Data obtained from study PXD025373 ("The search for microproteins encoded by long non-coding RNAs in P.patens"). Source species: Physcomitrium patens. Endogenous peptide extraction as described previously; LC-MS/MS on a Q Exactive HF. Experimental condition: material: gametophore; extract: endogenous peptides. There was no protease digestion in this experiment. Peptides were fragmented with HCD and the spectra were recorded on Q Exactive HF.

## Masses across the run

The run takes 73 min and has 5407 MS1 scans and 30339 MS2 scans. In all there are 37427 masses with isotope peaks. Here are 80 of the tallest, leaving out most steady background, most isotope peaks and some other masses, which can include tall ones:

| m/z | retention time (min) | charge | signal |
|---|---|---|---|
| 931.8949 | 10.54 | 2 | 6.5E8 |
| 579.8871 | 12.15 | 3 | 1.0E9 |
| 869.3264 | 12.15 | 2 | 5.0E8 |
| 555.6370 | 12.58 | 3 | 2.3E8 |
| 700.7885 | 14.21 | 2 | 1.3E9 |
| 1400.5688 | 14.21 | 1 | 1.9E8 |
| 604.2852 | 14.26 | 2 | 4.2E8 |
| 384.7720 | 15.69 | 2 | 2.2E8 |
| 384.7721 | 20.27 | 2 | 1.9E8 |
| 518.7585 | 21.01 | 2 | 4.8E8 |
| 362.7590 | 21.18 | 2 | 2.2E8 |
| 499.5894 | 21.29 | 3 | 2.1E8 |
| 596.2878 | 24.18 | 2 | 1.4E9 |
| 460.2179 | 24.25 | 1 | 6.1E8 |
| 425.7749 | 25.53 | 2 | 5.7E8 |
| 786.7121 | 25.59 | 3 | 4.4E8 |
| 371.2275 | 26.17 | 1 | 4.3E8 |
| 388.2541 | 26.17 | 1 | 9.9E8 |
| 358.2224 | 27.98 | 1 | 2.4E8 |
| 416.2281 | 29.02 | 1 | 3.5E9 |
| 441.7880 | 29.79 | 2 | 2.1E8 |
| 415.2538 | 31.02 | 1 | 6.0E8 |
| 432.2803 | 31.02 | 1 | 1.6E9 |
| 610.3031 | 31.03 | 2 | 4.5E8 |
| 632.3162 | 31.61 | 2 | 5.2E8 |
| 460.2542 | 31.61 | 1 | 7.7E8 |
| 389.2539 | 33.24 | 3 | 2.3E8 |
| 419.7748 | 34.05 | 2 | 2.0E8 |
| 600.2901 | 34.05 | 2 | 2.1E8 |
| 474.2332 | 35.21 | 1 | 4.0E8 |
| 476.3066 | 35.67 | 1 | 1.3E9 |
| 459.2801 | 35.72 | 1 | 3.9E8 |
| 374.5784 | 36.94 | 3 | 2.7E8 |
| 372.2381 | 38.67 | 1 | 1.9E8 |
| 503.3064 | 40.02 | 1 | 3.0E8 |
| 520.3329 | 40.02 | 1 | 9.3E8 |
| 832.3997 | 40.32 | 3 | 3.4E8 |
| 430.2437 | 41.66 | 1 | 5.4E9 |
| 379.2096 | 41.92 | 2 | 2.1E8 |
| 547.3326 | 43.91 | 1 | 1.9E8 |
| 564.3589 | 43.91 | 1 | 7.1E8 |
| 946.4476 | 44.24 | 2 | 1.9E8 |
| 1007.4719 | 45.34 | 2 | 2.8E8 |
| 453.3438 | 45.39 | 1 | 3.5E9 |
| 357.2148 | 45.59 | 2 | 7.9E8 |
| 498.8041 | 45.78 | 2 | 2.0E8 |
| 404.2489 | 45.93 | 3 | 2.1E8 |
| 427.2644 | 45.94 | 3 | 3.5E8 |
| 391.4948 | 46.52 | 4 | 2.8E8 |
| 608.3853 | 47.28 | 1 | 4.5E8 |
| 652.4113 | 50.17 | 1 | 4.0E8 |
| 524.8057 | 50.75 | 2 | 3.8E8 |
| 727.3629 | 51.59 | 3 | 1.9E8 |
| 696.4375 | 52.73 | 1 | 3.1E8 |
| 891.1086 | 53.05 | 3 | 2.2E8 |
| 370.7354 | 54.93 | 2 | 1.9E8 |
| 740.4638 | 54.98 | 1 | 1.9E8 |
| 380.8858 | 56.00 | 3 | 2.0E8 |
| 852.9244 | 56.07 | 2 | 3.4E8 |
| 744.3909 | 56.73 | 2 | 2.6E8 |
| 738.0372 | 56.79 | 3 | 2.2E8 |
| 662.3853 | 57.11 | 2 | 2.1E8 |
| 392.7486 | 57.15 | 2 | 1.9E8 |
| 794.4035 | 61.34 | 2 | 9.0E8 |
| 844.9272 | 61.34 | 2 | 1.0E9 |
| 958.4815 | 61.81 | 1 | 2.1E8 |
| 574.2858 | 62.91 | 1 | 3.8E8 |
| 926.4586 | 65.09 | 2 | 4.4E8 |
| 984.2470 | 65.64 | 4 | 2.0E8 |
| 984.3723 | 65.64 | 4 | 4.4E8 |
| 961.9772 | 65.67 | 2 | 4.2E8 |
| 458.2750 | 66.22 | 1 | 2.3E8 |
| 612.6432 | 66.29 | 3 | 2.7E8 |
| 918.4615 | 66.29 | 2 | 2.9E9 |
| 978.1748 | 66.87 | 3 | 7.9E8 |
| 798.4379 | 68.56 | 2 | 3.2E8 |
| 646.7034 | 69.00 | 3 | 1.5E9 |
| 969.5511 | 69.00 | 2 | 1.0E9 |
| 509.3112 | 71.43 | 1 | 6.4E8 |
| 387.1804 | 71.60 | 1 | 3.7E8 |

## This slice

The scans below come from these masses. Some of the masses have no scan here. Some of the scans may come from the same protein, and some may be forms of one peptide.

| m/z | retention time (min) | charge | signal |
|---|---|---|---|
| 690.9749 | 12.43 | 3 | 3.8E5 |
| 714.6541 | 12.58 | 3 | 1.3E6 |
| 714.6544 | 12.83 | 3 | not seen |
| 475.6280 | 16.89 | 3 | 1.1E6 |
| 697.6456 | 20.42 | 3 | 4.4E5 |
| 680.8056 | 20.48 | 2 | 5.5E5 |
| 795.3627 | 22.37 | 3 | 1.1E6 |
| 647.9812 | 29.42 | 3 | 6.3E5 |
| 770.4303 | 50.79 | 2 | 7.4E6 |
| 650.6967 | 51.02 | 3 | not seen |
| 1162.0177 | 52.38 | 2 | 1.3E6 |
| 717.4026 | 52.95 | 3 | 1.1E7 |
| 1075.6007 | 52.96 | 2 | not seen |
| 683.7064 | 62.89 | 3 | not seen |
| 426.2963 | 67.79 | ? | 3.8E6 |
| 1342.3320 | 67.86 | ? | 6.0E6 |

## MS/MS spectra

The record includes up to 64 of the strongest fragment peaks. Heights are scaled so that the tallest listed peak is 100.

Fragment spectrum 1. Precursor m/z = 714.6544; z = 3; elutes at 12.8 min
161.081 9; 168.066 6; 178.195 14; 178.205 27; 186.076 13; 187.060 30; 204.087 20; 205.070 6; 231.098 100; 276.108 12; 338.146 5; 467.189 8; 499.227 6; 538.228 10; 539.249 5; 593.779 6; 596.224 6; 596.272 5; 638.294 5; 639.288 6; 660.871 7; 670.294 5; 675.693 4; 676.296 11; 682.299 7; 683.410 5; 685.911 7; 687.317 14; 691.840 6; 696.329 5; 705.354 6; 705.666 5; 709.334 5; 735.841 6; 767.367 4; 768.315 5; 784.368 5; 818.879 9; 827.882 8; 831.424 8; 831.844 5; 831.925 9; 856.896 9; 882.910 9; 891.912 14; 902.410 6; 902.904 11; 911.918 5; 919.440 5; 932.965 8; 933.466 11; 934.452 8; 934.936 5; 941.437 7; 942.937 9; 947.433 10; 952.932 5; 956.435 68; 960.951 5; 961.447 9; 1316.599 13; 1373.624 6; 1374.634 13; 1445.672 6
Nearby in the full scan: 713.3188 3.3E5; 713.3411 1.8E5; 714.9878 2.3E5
Identified fragments:
231.098 y2
956.435 b18++
687.317 b13++
891.912 b17++
1316.599 b12
902.904 y17++
947.433 b18-H2O++
538.228 b5
882.910 b17-H2O++
818.879 b16-H2O++
827.882 b16++
467.189 b4
1373.624 b13
902.410 b8-NH3
735.841 b14++
338.146 b3
919.440 b8
539.249 int. PPSQE
784.368 b15++
Likeliest peptide: AEHEAPRQGPQDGPPSQEPD (confidence 0.99)

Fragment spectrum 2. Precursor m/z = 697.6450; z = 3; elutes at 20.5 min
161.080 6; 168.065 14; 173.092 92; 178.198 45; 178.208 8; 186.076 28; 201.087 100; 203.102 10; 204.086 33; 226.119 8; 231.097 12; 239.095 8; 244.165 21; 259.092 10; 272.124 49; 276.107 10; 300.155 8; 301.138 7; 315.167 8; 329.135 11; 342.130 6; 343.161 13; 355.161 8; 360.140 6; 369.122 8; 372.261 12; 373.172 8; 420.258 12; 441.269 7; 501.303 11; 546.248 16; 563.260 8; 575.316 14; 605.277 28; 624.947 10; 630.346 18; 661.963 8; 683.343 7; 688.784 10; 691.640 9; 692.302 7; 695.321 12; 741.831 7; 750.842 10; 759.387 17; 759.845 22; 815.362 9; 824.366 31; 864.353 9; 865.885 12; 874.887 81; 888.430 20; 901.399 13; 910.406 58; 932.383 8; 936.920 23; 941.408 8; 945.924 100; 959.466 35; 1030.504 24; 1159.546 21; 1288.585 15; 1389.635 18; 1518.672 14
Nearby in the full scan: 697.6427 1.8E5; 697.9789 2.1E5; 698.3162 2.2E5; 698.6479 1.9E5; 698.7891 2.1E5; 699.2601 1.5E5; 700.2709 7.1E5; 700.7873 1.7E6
Identified fragments:
201.087 b2
945.924 y17++
173.092 a2
874.887 y15++
910.406 y16++
272.124 b3
959.466 y8
824.366 y14++
1030.504 y9
936.920 y17-H2O++
759.845 y13++
1159.546 y10
244.165 y2
888.430 y7
1389.635 y12
630.346 y5
759.387 y6
1288.585 y11
1518.672 y13
901.399 y16-H2O++
343.161 b4
695.321 y12++
865.885 y15-H2O++
372.261 y3
231.097 int. TE
501.303 y4
750.842 y13-H2O++
203.102 int. TE-CO
259.092 int. EE
691.640 precursor-H2O+++
815.362 y14-H2O++
932.383 b9
315.167 a4
373.172 int. EAAT
360.140 int. TEE
342.130 int. TEE-H2O
Likeliest peptide: AEAATEETEEAAEEEEKPK (confidence 0.99)

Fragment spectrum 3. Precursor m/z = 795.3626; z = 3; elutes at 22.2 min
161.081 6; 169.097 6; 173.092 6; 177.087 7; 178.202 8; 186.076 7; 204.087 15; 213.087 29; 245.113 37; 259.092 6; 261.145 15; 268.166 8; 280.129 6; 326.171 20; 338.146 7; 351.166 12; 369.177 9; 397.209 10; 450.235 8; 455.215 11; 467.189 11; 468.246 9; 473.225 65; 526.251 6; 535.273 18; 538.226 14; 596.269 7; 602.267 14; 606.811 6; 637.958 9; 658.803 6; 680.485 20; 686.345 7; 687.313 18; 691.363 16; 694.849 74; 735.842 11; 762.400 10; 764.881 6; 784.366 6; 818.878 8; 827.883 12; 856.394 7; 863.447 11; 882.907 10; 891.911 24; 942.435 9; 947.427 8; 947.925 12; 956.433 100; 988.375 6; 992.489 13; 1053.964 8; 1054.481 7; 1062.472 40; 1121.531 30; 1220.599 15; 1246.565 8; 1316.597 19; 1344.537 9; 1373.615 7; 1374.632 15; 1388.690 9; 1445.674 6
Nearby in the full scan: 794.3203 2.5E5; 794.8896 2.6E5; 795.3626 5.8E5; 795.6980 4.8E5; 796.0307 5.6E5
Relative to scan 1, the neutral mass is about 242.12 Da heavier. Shared peaks include that scan's b12, b13, b13++, b14++, b15++, b16++, b17++ and b18++. Shifted by that mass: scan 1's y2 to 473.225 (y4 here).
Identified fragments:
956.433 b18++
473.225 y4
1062.472 b20++
213.087 int. PD
891.911 b17++
326.171 int. PDL
1316.597 b12
687.313 b13++
261.145 y2
602.267 y5
538.226 b5
947.925 b18-NH3++
827.883 b16++
735.842 b14++
467.189 b4
455.215 y4-H2O
882.907 b17-H2O++
818.878 b16-H2O++
1053.964 b20-NH3++
947.427 b18-H2O++
1373.615 b13
338.146 b3
784.366 b15++
169.097 int. AP
658.803 b12++
173.092 a2
Likeliest peptide: AEHEAPRQGPQDGPPSQEPDLE (confidence 0.99)

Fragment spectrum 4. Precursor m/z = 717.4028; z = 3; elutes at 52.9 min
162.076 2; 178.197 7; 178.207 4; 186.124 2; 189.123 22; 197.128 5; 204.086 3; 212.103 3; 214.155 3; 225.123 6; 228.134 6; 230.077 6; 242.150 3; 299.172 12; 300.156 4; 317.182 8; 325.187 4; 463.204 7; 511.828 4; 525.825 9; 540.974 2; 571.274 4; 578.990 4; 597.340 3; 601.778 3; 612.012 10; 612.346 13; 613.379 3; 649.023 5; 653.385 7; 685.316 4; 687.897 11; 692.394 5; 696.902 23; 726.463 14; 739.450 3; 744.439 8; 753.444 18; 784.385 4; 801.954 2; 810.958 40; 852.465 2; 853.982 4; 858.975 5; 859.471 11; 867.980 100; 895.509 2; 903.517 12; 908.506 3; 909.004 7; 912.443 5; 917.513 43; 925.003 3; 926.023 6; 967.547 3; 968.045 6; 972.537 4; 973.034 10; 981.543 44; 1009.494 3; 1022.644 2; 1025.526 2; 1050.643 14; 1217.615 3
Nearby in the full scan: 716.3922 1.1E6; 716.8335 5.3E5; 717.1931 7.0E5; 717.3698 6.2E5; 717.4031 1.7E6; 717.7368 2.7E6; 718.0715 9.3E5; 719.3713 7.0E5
Identified fragments:
867.980 b16++
981.543 b18++
917.513 b17++
810.958 b15++
696.902 b13++
189.123 y2
753.444 b14++
726.463 b6
1050.643 b9
299.172 y3-H2O
687.897 b13-H2O++
859.471 b16-NH3++
973.034 b18-NH3++
525.825 b9++
317.182 y3
744.439 b14-H2O++
909.004 b17-NH3++
653.385 b12++
228.134 int. NL
230.077 int. DN
858.975 b16-H2O++
300.156 y3-NH3
325.187 int. LPN
571.274 int. PGTSID
972.537 b18-H2O++
242.150 int. QL
613.379 b5
214.155 int. QL-CO
908.506 b17-H2O++
212.103 int. PN
1022.644 a9
801.954 b15-H2O++
Likeliest peptide: LSRQKLPNLPGTSIDNVQLG (confidence 0.99)

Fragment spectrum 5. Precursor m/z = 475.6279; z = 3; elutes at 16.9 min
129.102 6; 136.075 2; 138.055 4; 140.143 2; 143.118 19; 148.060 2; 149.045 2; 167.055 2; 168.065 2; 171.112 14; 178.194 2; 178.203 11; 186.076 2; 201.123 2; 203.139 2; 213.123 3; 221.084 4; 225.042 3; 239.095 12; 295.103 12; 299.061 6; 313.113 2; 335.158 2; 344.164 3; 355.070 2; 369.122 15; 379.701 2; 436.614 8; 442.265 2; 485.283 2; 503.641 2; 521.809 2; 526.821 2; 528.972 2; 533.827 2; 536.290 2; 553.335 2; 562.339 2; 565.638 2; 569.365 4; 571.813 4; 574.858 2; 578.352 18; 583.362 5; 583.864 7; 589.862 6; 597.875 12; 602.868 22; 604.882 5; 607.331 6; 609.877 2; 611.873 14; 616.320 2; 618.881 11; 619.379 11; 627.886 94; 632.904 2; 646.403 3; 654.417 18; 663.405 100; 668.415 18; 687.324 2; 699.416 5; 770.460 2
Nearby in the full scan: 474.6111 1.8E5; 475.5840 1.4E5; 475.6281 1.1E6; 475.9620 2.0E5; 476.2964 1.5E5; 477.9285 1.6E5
Identified fragments:
663.405 y12++
627.886 y11++
602.868 b11-H2O++
143.118 a2
668.415 b12++
578.352 y10++
611.873 b11++
171.112 b2
619.379 y11-NH3++
618.881 y11-H2O++
203.139 y2
521.809 y9++
Likeliest peptide: VAVLNRKRPSTLA (confidence 0.99)

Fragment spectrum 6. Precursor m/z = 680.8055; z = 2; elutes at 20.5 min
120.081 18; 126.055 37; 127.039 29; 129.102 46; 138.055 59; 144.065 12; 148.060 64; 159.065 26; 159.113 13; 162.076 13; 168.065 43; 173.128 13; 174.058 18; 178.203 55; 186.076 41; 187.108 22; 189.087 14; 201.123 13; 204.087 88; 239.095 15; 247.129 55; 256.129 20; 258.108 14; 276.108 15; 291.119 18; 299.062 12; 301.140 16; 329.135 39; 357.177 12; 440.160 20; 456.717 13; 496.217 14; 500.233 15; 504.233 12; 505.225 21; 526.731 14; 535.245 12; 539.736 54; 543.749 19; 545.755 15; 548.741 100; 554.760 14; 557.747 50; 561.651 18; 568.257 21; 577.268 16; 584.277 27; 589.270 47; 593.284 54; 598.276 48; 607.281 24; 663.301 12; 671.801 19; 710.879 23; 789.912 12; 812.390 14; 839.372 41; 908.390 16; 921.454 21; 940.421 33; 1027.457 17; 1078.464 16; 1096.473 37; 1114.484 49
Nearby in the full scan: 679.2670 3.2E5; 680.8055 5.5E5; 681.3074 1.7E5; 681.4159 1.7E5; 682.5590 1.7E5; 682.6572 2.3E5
Identified fragments:
548.741 b10-H2O++
148.060 y1
247.129 y2
557.747 b10++
1114.484 b10
598.276 b11-H2O++
839.372 b7
1096.473 b10-H2O
940.421 b8
607.281 b11++
505.225 b9-H2O++
568.257 b4
921.454 y9
440.160 b3
671.801 precursor-H2O++
174.058 b1
1027.457 b9
504.233 y5-H2O
Likeliest peptide: (ac)-MEHKDGVTSSVE (confidence 0.99)

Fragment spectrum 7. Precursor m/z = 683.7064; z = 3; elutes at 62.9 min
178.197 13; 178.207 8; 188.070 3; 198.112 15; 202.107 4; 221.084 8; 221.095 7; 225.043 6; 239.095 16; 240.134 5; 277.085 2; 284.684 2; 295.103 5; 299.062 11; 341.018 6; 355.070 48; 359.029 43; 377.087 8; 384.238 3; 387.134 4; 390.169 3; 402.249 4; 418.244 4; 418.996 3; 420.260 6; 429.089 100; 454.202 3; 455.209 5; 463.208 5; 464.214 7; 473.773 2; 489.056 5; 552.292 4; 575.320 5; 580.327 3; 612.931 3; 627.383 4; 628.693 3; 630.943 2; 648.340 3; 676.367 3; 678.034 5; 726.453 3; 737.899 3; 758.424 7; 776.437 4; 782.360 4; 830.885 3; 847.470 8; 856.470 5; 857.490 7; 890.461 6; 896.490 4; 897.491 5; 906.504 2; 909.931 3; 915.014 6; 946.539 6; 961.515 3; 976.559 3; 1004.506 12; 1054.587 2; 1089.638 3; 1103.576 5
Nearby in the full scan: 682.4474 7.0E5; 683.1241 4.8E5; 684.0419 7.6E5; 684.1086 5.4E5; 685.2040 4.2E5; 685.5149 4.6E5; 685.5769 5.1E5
Identified fragments:
1004.506 b9
847.470 y8
221.095 y2
758.424 y7-H2O
915.014 b17++
946.539 y9
890.461 b8
1103.576 b10
240.134 b2-H2O
575.320 b5
678.034 precursor-NH3+++
856.470 b16-H2O++
896.490 y17++
552.292 b10++
776.437 y7
580.327 y11++
648.340 y6
676.367 b6
737.899 y14++
906.504 b17-NH3++
473.773 y9++
Likeliest peptide: KEFGITVDNVVAKAKEVMA (confidence 0.99)

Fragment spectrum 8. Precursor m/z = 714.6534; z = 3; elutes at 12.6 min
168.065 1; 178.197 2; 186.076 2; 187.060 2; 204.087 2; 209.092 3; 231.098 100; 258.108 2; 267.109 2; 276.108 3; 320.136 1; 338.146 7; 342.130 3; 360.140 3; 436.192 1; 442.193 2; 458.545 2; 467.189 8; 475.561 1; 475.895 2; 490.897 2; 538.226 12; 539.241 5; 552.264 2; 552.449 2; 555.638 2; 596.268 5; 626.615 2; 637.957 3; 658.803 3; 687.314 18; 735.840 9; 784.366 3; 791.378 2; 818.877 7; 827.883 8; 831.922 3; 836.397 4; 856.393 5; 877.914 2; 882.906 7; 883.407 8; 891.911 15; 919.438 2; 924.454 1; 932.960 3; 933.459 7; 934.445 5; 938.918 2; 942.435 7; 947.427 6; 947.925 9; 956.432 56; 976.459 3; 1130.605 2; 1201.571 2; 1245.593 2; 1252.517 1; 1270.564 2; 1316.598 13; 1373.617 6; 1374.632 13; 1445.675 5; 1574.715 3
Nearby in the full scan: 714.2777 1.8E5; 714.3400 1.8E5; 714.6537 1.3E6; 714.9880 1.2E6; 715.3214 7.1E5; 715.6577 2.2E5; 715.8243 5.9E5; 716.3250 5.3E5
The same precursor as scan 1 and at about the same time. Shared peaks include scan 1's b13, b13++, b14++, b15++, b16++, b17++, b18++ and y2.
Identified fragments:
231.098 y2
956.432 b18++
687.314 b13++
891.911 b17++
1316.598 b12
538.226 b5
947.925 b18-NH3++
735.840 b14++
467.189 b4
883.407 b17-NH3++
827.883 b16++
882.906 b17-H2O++
338.146 b3
818.877 b16-H2O++
1373.617 b13
947.427 b18-H2O++
342.130 y3-H2O
658.803 b12++
784.366 b15++
360.140 y3
976.459 b9
919.438 b8
1201.571 b11
258.108 int. QE
267.109 int. EH
442.193 int. PSQE
791.378 b7
320.136 b3-H2O
Likeliest peptide: AEHEAPRQGPQDGPPSQEPD (confidence 0.99)

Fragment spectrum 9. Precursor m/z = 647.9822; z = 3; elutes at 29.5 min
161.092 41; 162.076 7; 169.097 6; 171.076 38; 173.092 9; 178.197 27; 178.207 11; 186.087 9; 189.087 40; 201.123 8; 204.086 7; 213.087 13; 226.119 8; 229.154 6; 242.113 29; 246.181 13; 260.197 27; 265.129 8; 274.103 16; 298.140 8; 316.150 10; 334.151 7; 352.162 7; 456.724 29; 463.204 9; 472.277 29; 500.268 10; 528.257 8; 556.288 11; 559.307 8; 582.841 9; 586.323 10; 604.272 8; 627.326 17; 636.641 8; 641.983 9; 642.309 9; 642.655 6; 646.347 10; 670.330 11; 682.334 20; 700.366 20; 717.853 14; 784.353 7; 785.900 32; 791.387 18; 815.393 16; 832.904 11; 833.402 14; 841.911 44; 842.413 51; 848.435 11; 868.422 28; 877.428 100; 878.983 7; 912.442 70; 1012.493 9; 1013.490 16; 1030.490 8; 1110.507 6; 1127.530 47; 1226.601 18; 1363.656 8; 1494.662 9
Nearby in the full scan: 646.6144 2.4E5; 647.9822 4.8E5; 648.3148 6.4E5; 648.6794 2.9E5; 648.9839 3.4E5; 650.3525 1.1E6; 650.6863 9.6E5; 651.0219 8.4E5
Identified fragments:
877.428 y16++
912.442 y8
842.413 y15++ M+1
841.911 y15++
161.092 a2
189.087 b2
171.076 b2-H2O
242.113 b3-H2O
472.277 y4
456.724 y8++
868.422 y16-H2O++
260.197 y2
700.366 y6
682.334 y12++
1226.601 y11
791.387 y14++
1013.490 y9
833.402 y15-NH3++
717.853 y13++
213.087 int. PD
832.904 y15-H2O++
586.323 y5
1012.493 b10-H2O
173.092 int. TA
641.983 precursor-H2O+++
642.309 precursor-NH3+++
1030.490 b10
1363.656 y12
784.353 b15++
Likeliest peptide: STATFAHVNTPDNNPDLK (confidence 0.99)

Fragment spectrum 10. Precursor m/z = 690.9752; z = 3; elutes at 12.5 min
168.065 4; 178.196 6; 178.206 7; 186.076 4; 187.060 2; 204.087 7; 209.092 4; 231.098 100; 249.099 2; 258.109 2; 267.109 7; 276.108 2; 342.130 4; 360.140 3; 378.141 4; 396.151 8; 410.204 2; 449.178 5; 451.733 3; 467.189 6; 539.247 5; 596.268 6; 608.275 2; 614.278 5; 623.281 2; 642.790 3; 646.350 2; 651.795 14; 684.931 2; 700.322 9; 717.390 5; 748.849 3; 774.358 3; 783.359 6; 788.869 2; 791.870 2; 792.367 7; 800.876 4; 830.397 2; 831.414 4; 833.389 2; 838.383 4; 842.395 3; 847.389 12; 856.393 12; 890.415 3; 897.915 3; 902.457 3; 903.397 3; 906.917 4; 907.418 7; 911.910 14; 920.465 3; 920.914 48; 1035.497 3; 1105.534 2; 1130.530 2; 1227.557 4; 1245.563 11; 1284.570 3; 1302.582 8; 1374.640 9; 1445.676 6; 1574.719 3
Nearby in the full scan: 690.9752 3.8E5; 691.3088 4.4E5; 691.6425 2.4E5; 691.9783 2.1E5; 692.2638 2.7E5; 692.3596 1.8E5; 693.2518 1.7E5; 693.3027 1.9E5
Relative to scan 8, the neutral mass is about 71.03 Da lighter. Shared peaks include scan 8's y2 and y3. Shifted by that mass: that scan's b3 to 267.109 (b2 here), b4 to 396.151 (b3 here), b5 to 467.189 (b4 here), b11 to 1130.530 (b10 here), b12 to 1245.563 (b11 here).
Identified fragments:
231.098 y2
920.914 b17++
911.910 b17-H2O++
651.795 b12++
856.393 b16++
847.389 b16-H2O++
1245.563 b11
700.322 b13++
396.151 b3
1302.582 b12
267.109 b2
792.367 b15++
783.359 b15-H2O++
467.189 b4
614.278 b11-H2O++
539.247 int. PPSQE
449.178 b4-H2O
838.383 y16++
1227.557 b11-H2O
378.141 b3-H2O
342.130 y3-H2O
642.790 b12-H2O++
360.140 y3
1284.570 b12-H2O
748.849 b14++
623.281 b11++
830.397 b7-H2O
249.099 b2-H2O
1130.530 b10
410.204 int. PPSQ
258.109 int. QE
Likeliest peptide: EHEAPRQGPQDGPPSQEPD (confidence 0.99)

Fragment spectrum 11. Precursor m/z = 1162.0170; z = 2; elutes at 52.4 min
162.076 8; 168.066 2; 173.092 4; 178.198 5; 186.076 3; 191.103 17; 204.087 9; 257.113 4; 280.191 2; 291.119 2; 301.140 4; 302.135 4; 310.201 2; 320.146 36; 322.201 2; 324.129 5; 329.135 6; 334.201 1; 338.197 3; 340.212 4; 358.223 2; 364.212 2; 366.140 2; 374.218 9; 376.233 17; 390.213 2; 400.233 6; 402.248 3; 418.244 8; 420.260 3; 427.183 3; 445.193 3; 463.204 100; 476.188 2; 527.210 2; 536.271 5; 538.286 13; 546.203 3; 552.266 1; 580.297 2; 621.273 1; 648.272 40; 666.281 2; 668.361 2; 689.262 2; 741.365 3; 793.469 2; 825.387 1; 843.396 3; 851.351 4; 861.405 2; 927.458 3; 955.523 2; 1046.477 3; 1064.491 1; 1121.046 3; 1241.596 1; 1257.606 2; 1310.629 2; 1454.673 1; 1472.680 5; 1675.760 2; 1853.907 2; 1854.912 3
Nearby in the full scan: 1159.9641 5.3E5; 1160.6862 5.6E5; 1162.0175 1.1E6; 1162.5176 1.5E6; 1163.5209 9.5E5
Identified fragments: no assignments
Likeliest peptide: unidentified

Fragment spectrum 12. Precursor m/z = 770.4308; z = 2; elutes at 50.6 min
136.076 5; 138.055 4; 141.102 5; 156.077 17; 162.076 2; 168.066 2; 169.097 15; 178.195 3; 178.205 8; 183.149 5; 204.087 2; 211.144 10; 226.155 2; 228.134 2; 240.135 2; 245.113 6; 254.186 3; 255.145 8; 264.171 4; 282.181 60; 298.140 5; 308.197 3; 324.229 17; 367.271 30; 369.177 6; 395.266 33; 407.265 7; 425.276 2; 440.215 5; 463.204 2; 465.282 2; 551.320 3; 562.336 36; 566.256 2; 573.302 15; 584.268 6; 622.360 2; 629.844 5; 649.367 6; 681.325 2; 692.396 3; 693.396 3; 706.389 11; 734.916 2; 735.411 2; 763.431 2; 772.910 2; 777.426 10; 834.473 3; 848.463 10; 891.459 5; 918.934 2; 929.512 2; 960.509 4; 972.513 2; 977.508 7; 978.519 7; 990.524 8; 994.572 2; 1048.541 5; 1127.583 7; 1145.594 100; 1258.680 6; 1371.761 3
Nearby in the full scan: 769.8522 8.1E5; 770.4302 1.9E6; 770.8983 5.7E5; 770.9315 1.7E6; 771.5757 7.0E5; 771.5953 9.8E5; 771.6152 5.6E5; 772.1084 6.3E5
Identified fragments:
1145.594 y12
282.181 b3
562.336 y5
395.266 b4
367.271 a4
324.229 int. PLL
156.077 y1
573.302 y12++
169.097 b2
706.389 y7
777.426 y8
211.144 int. PL
848.463 y9
255.145 y2
978.519 b11
977.508 y10
1127.583 y12-H2O
407.265 int. PPIV
369.177 int. PAEA
1258.680 y13
649.367 y6
141.102 a2
629.844 y13++
298.140 int. PAE
183.149 int. PL-CO
1048.541 y11
440.215 int. PAEAA
960.509 b11-H2O
264.171 b3-H2O
692.396 b7
308.197 int. PPI
1371.761 y14
254.186 a3
834.473 b9
735.411 y15++ M+1
465.282 y4
763.431 b8
734.916 y15++
Likeliest peptide: APLLPAEAAGSPPIVH (confidence 0.99)

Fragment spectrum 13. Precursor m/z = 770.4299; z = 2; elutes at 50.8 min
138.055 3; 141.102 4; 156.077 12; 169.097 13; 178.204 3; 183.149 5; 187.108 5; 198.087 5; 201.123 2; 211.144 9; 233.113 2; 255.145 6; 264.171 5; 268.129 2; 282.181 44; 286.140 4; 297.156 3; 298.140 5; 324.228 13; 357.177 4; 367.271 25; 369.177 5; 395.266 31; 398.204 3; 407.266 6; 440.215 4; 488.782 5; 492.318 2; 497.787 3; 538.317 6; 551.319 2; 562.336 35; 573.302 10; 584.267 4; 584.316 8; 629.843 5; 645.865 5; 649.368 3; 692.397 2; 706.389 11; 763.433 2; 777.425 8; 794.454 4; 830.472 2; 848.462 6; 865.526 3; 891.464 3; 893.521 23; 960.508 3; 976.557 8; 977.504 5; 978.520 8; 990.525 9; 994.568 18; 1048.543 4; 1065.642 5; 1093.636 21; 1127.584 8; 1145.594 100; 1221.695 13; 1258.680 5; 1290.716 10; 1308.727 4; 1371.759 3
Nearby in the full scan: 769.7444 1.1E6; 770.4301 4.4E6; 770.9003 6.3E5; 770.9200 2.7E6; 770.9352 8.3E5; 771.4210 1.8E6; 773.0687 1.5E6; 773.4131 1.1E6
The same precursor as scan 12 and at about the same time. Recurring here: scan 12's y9, y10, y11, y12, y12++, y13, y13++ and y14.
Identified fragments:
1145.594 y12
282.181 b3
562.336 y5
395.266 b4
367.271 a4
169.097 b2
324.228 int. PLL
156.077 y1
706.389 y7
573.302 y12++
211.144 int. PL
978.520 b11
1127.584 y12-H2O
777.425 y8
848.462 y9
255.145 y2
407.266 int. PPIV
629.843 y13++
977.504 y10
298.140 int. PAE
1258.680 y13
369.177 int. PAEA
183.149 int. PL-CO
264.171 b3-H2O
141.102 a2
1048.543 y11
440.215 int. PAEAA
649.368 y6
960.508 b11-H2O
1371.759 y14
692.397 b7
763.433 b8
492.318 b5
Likeliest peptide: APLLPAEAAGSPPIVH (confidence 0.99)

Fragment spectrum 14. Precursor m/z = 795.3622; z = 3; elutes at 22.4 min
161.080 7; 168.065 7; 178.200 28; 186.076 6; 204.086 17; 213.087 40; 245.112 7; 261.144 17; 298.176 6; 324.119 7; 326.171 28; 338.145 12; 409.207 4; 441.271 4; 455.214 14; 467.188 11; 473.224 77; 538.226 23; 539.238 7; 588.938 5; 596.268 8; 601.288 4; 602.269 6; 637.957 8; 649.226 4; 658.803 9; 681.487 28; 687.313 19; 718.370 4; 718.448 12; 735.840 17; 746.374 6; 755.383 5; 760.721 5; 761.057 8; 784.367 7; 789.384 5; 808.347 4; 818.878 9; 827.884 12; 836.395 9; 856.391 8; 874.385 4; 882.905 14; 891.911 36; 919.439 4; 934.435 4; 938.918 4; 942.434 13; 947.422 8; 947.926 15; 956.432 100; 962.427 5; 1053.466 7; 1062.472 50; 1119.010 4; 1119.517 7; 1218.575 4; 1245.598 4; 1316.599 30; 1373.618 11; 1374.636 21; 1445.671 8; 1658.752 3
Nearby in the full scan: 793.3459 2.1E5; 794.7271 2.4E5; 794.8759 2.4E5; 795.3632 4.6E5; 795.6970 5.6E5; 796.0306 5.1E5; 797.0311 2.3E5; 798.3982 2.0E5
Same precursor as scan 3 and at about the same time. The peaks in common include scan 3's b15++, b16++, b17++, b18++, b20++, y2, y4 and y5.
Identified fragments:
956.432 b18++
473.224 y4
1062.472 b20++
213.087 int. PD
891.911 b17++
1316.599 b12
326.171 int. PDL
538.226 b5
687.313 b13++
735.840 b14++
261.144 y2
947.926 b18-NH3++
455.214 y4-H2O
882.905 b17-H2O++
338.145 b3
827.884 b16++
467.188 b4
1373.618 b13
658.803 b12++
818.878 b16-H2O++
947.422 b18-H2O++
784.367 b15++
1053.466 b20-H2O++
1119.517 b21++ M+1
602.269 y5
601.288 b11++
919.439 b8
1119.010 b21++
Likeliest peptide: AEHEAPRQGPQDGPPSQEPDLE (confidence 0.99)

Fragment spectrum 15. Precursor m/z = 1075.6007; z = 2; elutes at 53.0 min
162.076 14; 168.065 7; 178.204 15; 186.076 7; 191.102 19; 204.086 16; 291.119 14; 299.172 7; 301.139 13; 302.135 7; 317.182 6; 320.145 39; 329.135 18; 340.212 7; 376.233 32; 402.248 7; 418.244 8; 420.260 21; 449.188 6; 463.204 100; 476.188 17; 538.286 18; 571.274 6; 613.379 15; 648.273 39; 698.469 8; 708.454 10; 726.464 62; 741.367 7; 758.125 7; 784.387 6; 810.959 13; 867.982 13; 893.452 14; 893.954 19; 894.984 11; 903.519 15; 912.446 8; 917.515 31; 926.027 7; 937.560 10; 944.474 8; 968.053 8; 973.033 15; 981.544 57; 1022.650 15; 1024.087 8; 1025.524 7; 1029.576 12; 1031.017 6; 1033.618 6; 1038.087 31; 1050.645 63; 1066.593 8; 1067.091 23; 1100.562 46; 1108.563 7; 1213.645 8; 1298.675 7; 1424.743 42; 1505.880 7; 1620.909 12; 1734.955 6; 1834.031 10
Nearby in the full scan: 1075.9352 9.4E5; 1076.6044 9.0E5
Same neutral mass as scan 4, at another charge and at about the same time. The peaks in common include that scan's b5, b6, b9, b15++, b16++, b17++, b18++ and y3.
Identified fragments:
1050.645 b9
726.464 b6
981.544 b18++
1100.562 y11
1424.743 y14
917.515 b17++
1038.087 b19++
1067.091 precursor-NH3++
1022.650 a9
613.379 b5
973.033 b18-NH3++
867.982 b16++
810.959 b15++
1620.909 b15
1029.576 b19-NH3++
708.454 b6-H2O
937.560 b8
1834.031 b17
698.469 a6
1066.593 precursor-H2O++
1213.645 y12
299.172 y3-H2O
1505.880 b14
1734.955 b16
317.182 y3
1033.618 b9-NH3
571.274 int. PGTSID
Likeliest peptide: LSRQKLPNLPGTSIDNVQLG (confidence 0.99)

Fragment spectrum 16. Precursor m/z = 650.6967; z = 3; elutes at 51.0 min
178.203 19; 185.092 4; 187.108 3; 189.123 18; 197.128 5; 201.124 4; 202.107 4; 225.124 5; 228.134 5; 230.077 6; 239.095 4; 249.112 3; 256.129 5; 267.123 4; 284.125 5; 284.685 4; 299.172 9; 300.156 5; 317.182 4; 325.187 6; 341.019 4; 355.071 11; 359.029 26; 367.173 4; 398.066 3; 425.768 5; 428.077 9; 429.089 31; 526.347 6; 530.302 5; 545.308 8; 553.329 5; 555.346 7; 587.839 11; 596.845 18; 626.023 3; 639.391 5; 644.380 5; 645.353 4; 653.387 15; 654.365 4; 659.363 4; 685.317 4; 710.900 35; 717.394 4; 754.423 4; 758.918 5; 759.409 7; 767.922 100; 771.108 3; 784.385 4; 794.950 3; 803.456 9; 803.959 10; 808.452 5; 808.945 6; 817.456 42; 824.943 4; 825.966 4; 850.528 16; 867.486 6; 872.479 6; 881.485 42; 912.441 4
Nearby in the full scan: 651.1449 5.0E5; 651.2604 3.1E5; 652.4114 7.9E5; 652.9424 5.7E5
Relative to scan 4, the neutral mass is about 200.12 Da lighter. The peaks in common include that scan's y2 and y3. Shifted by that mass, divided by the ion's charge: that scan's b6 to 526.347 (b4 here), b9 to 850.528 (b7 here), b9++ to 425.768 (b7++ here), b12++ to 553.329 (b10++ here), b13++ to 596.845 (b11++ here).
Identified fragments:
767.922 b14++
881.485 b16++
817.456 b15++
710.900 b13++
189.123 y2
596.845 b11++
850.528 b7
653.387 b12++
587.839 b11-H2O++
299.172 y3-H2O
759.409 b14-NH3++
808.945 b15-NH3++
325.187 int. LPN
872.479 b16-H2O++
526.347 b4
230.077 int. DN
300.156 y3-NH3
644.380 b12-H2O++
808.452 b15-H2O++
425.768 b7++
553.329 b10++
758.918 b14-H2O++
256.129 int. PGT
228.134 int. NL
201.124 int. SI
317.182 y3
824.943 y16-NH3++
Likeliest peptide: RQKLPNLPGTSIDNVQLG (confidence 0.99)

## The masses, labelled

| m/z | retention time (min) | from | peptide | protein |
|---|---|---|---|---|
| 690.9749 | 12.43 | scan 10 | EHEAPRQGPQDGPPSQEPD | Uncharacterized protein (A0A2K1JM83) |
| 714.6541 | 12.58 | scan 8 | AEHEAPRQGPQDGPPSQEPD | Uncharacterized protein (A0A2K1JM83) |
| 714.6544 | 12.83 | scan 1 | AEHEAPRQGPQDGPPSQEPD | Uncharacterized protein (A0A2K1JM83) |
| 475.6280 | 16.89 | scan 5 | VAVLNRKRPSTLA | transketolase (A0A2K1JYG0) |
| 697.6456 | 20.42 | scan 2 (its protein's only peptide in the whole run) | AEAATEETEEAAEEEEKPK | Uncharacterized protein (A0A2K1IFS2) (rests on one peptide) |
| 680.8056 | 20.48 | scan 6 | (ac)-MEHKDGVTSSVE | Uncharacterized protein (A0A2K1JM83) |
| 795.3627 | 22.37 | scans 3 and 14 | AEHEAPRQGPQDGPPSQEPDLE | Uncharacterized protein (A0A2K1JM83) |
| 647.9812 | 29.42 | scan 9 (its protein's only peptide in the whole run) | STATFAHVNTPDNNPDLK | Uncharacterized protein (A0A2K1L0W8) (rests on one peptide) |
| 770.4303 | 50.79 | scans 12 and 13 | APLLPAEAAGSPPIVH | Uncharacterized protein (A0A2K1JM83) |
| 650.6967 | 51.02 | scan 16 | RQKLPNLPGTSIDNVQLG | transketolase (A0A2K1JYG0) |
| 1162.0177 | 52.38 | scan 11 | no label | - |
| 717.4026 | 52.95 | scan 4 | LSRQKLPNLPGTSIDNVQLG | transketolase (A0A2K1JYG0) |
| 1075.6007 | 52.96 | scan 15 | LSRQKLPNLPGTSIDNVQLG | transketolase (A0A2K1JYG0) |
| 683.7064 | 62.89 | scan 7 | KEFGITVDNVVAKAKEVMA | transketolase (A0A2K1JYG0) |
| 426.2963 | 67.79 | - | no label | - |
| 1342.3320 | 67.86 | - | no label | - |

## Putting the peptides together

- Scans 1, 3, 6, 8, 10, 12, 13 and 14: 5 peptides of Uncharacterized protein (PHYPA_017481, A0A2K1JM83). These scans cover residues 1-50 of its 230 residues.
- Scans 4, 5, 7, 15 and 16: 4 peptides of transketolase (LOC112287251, A0A2K1JYG0). These scans cover residues 589-621 and 730-748 of its 748 residues.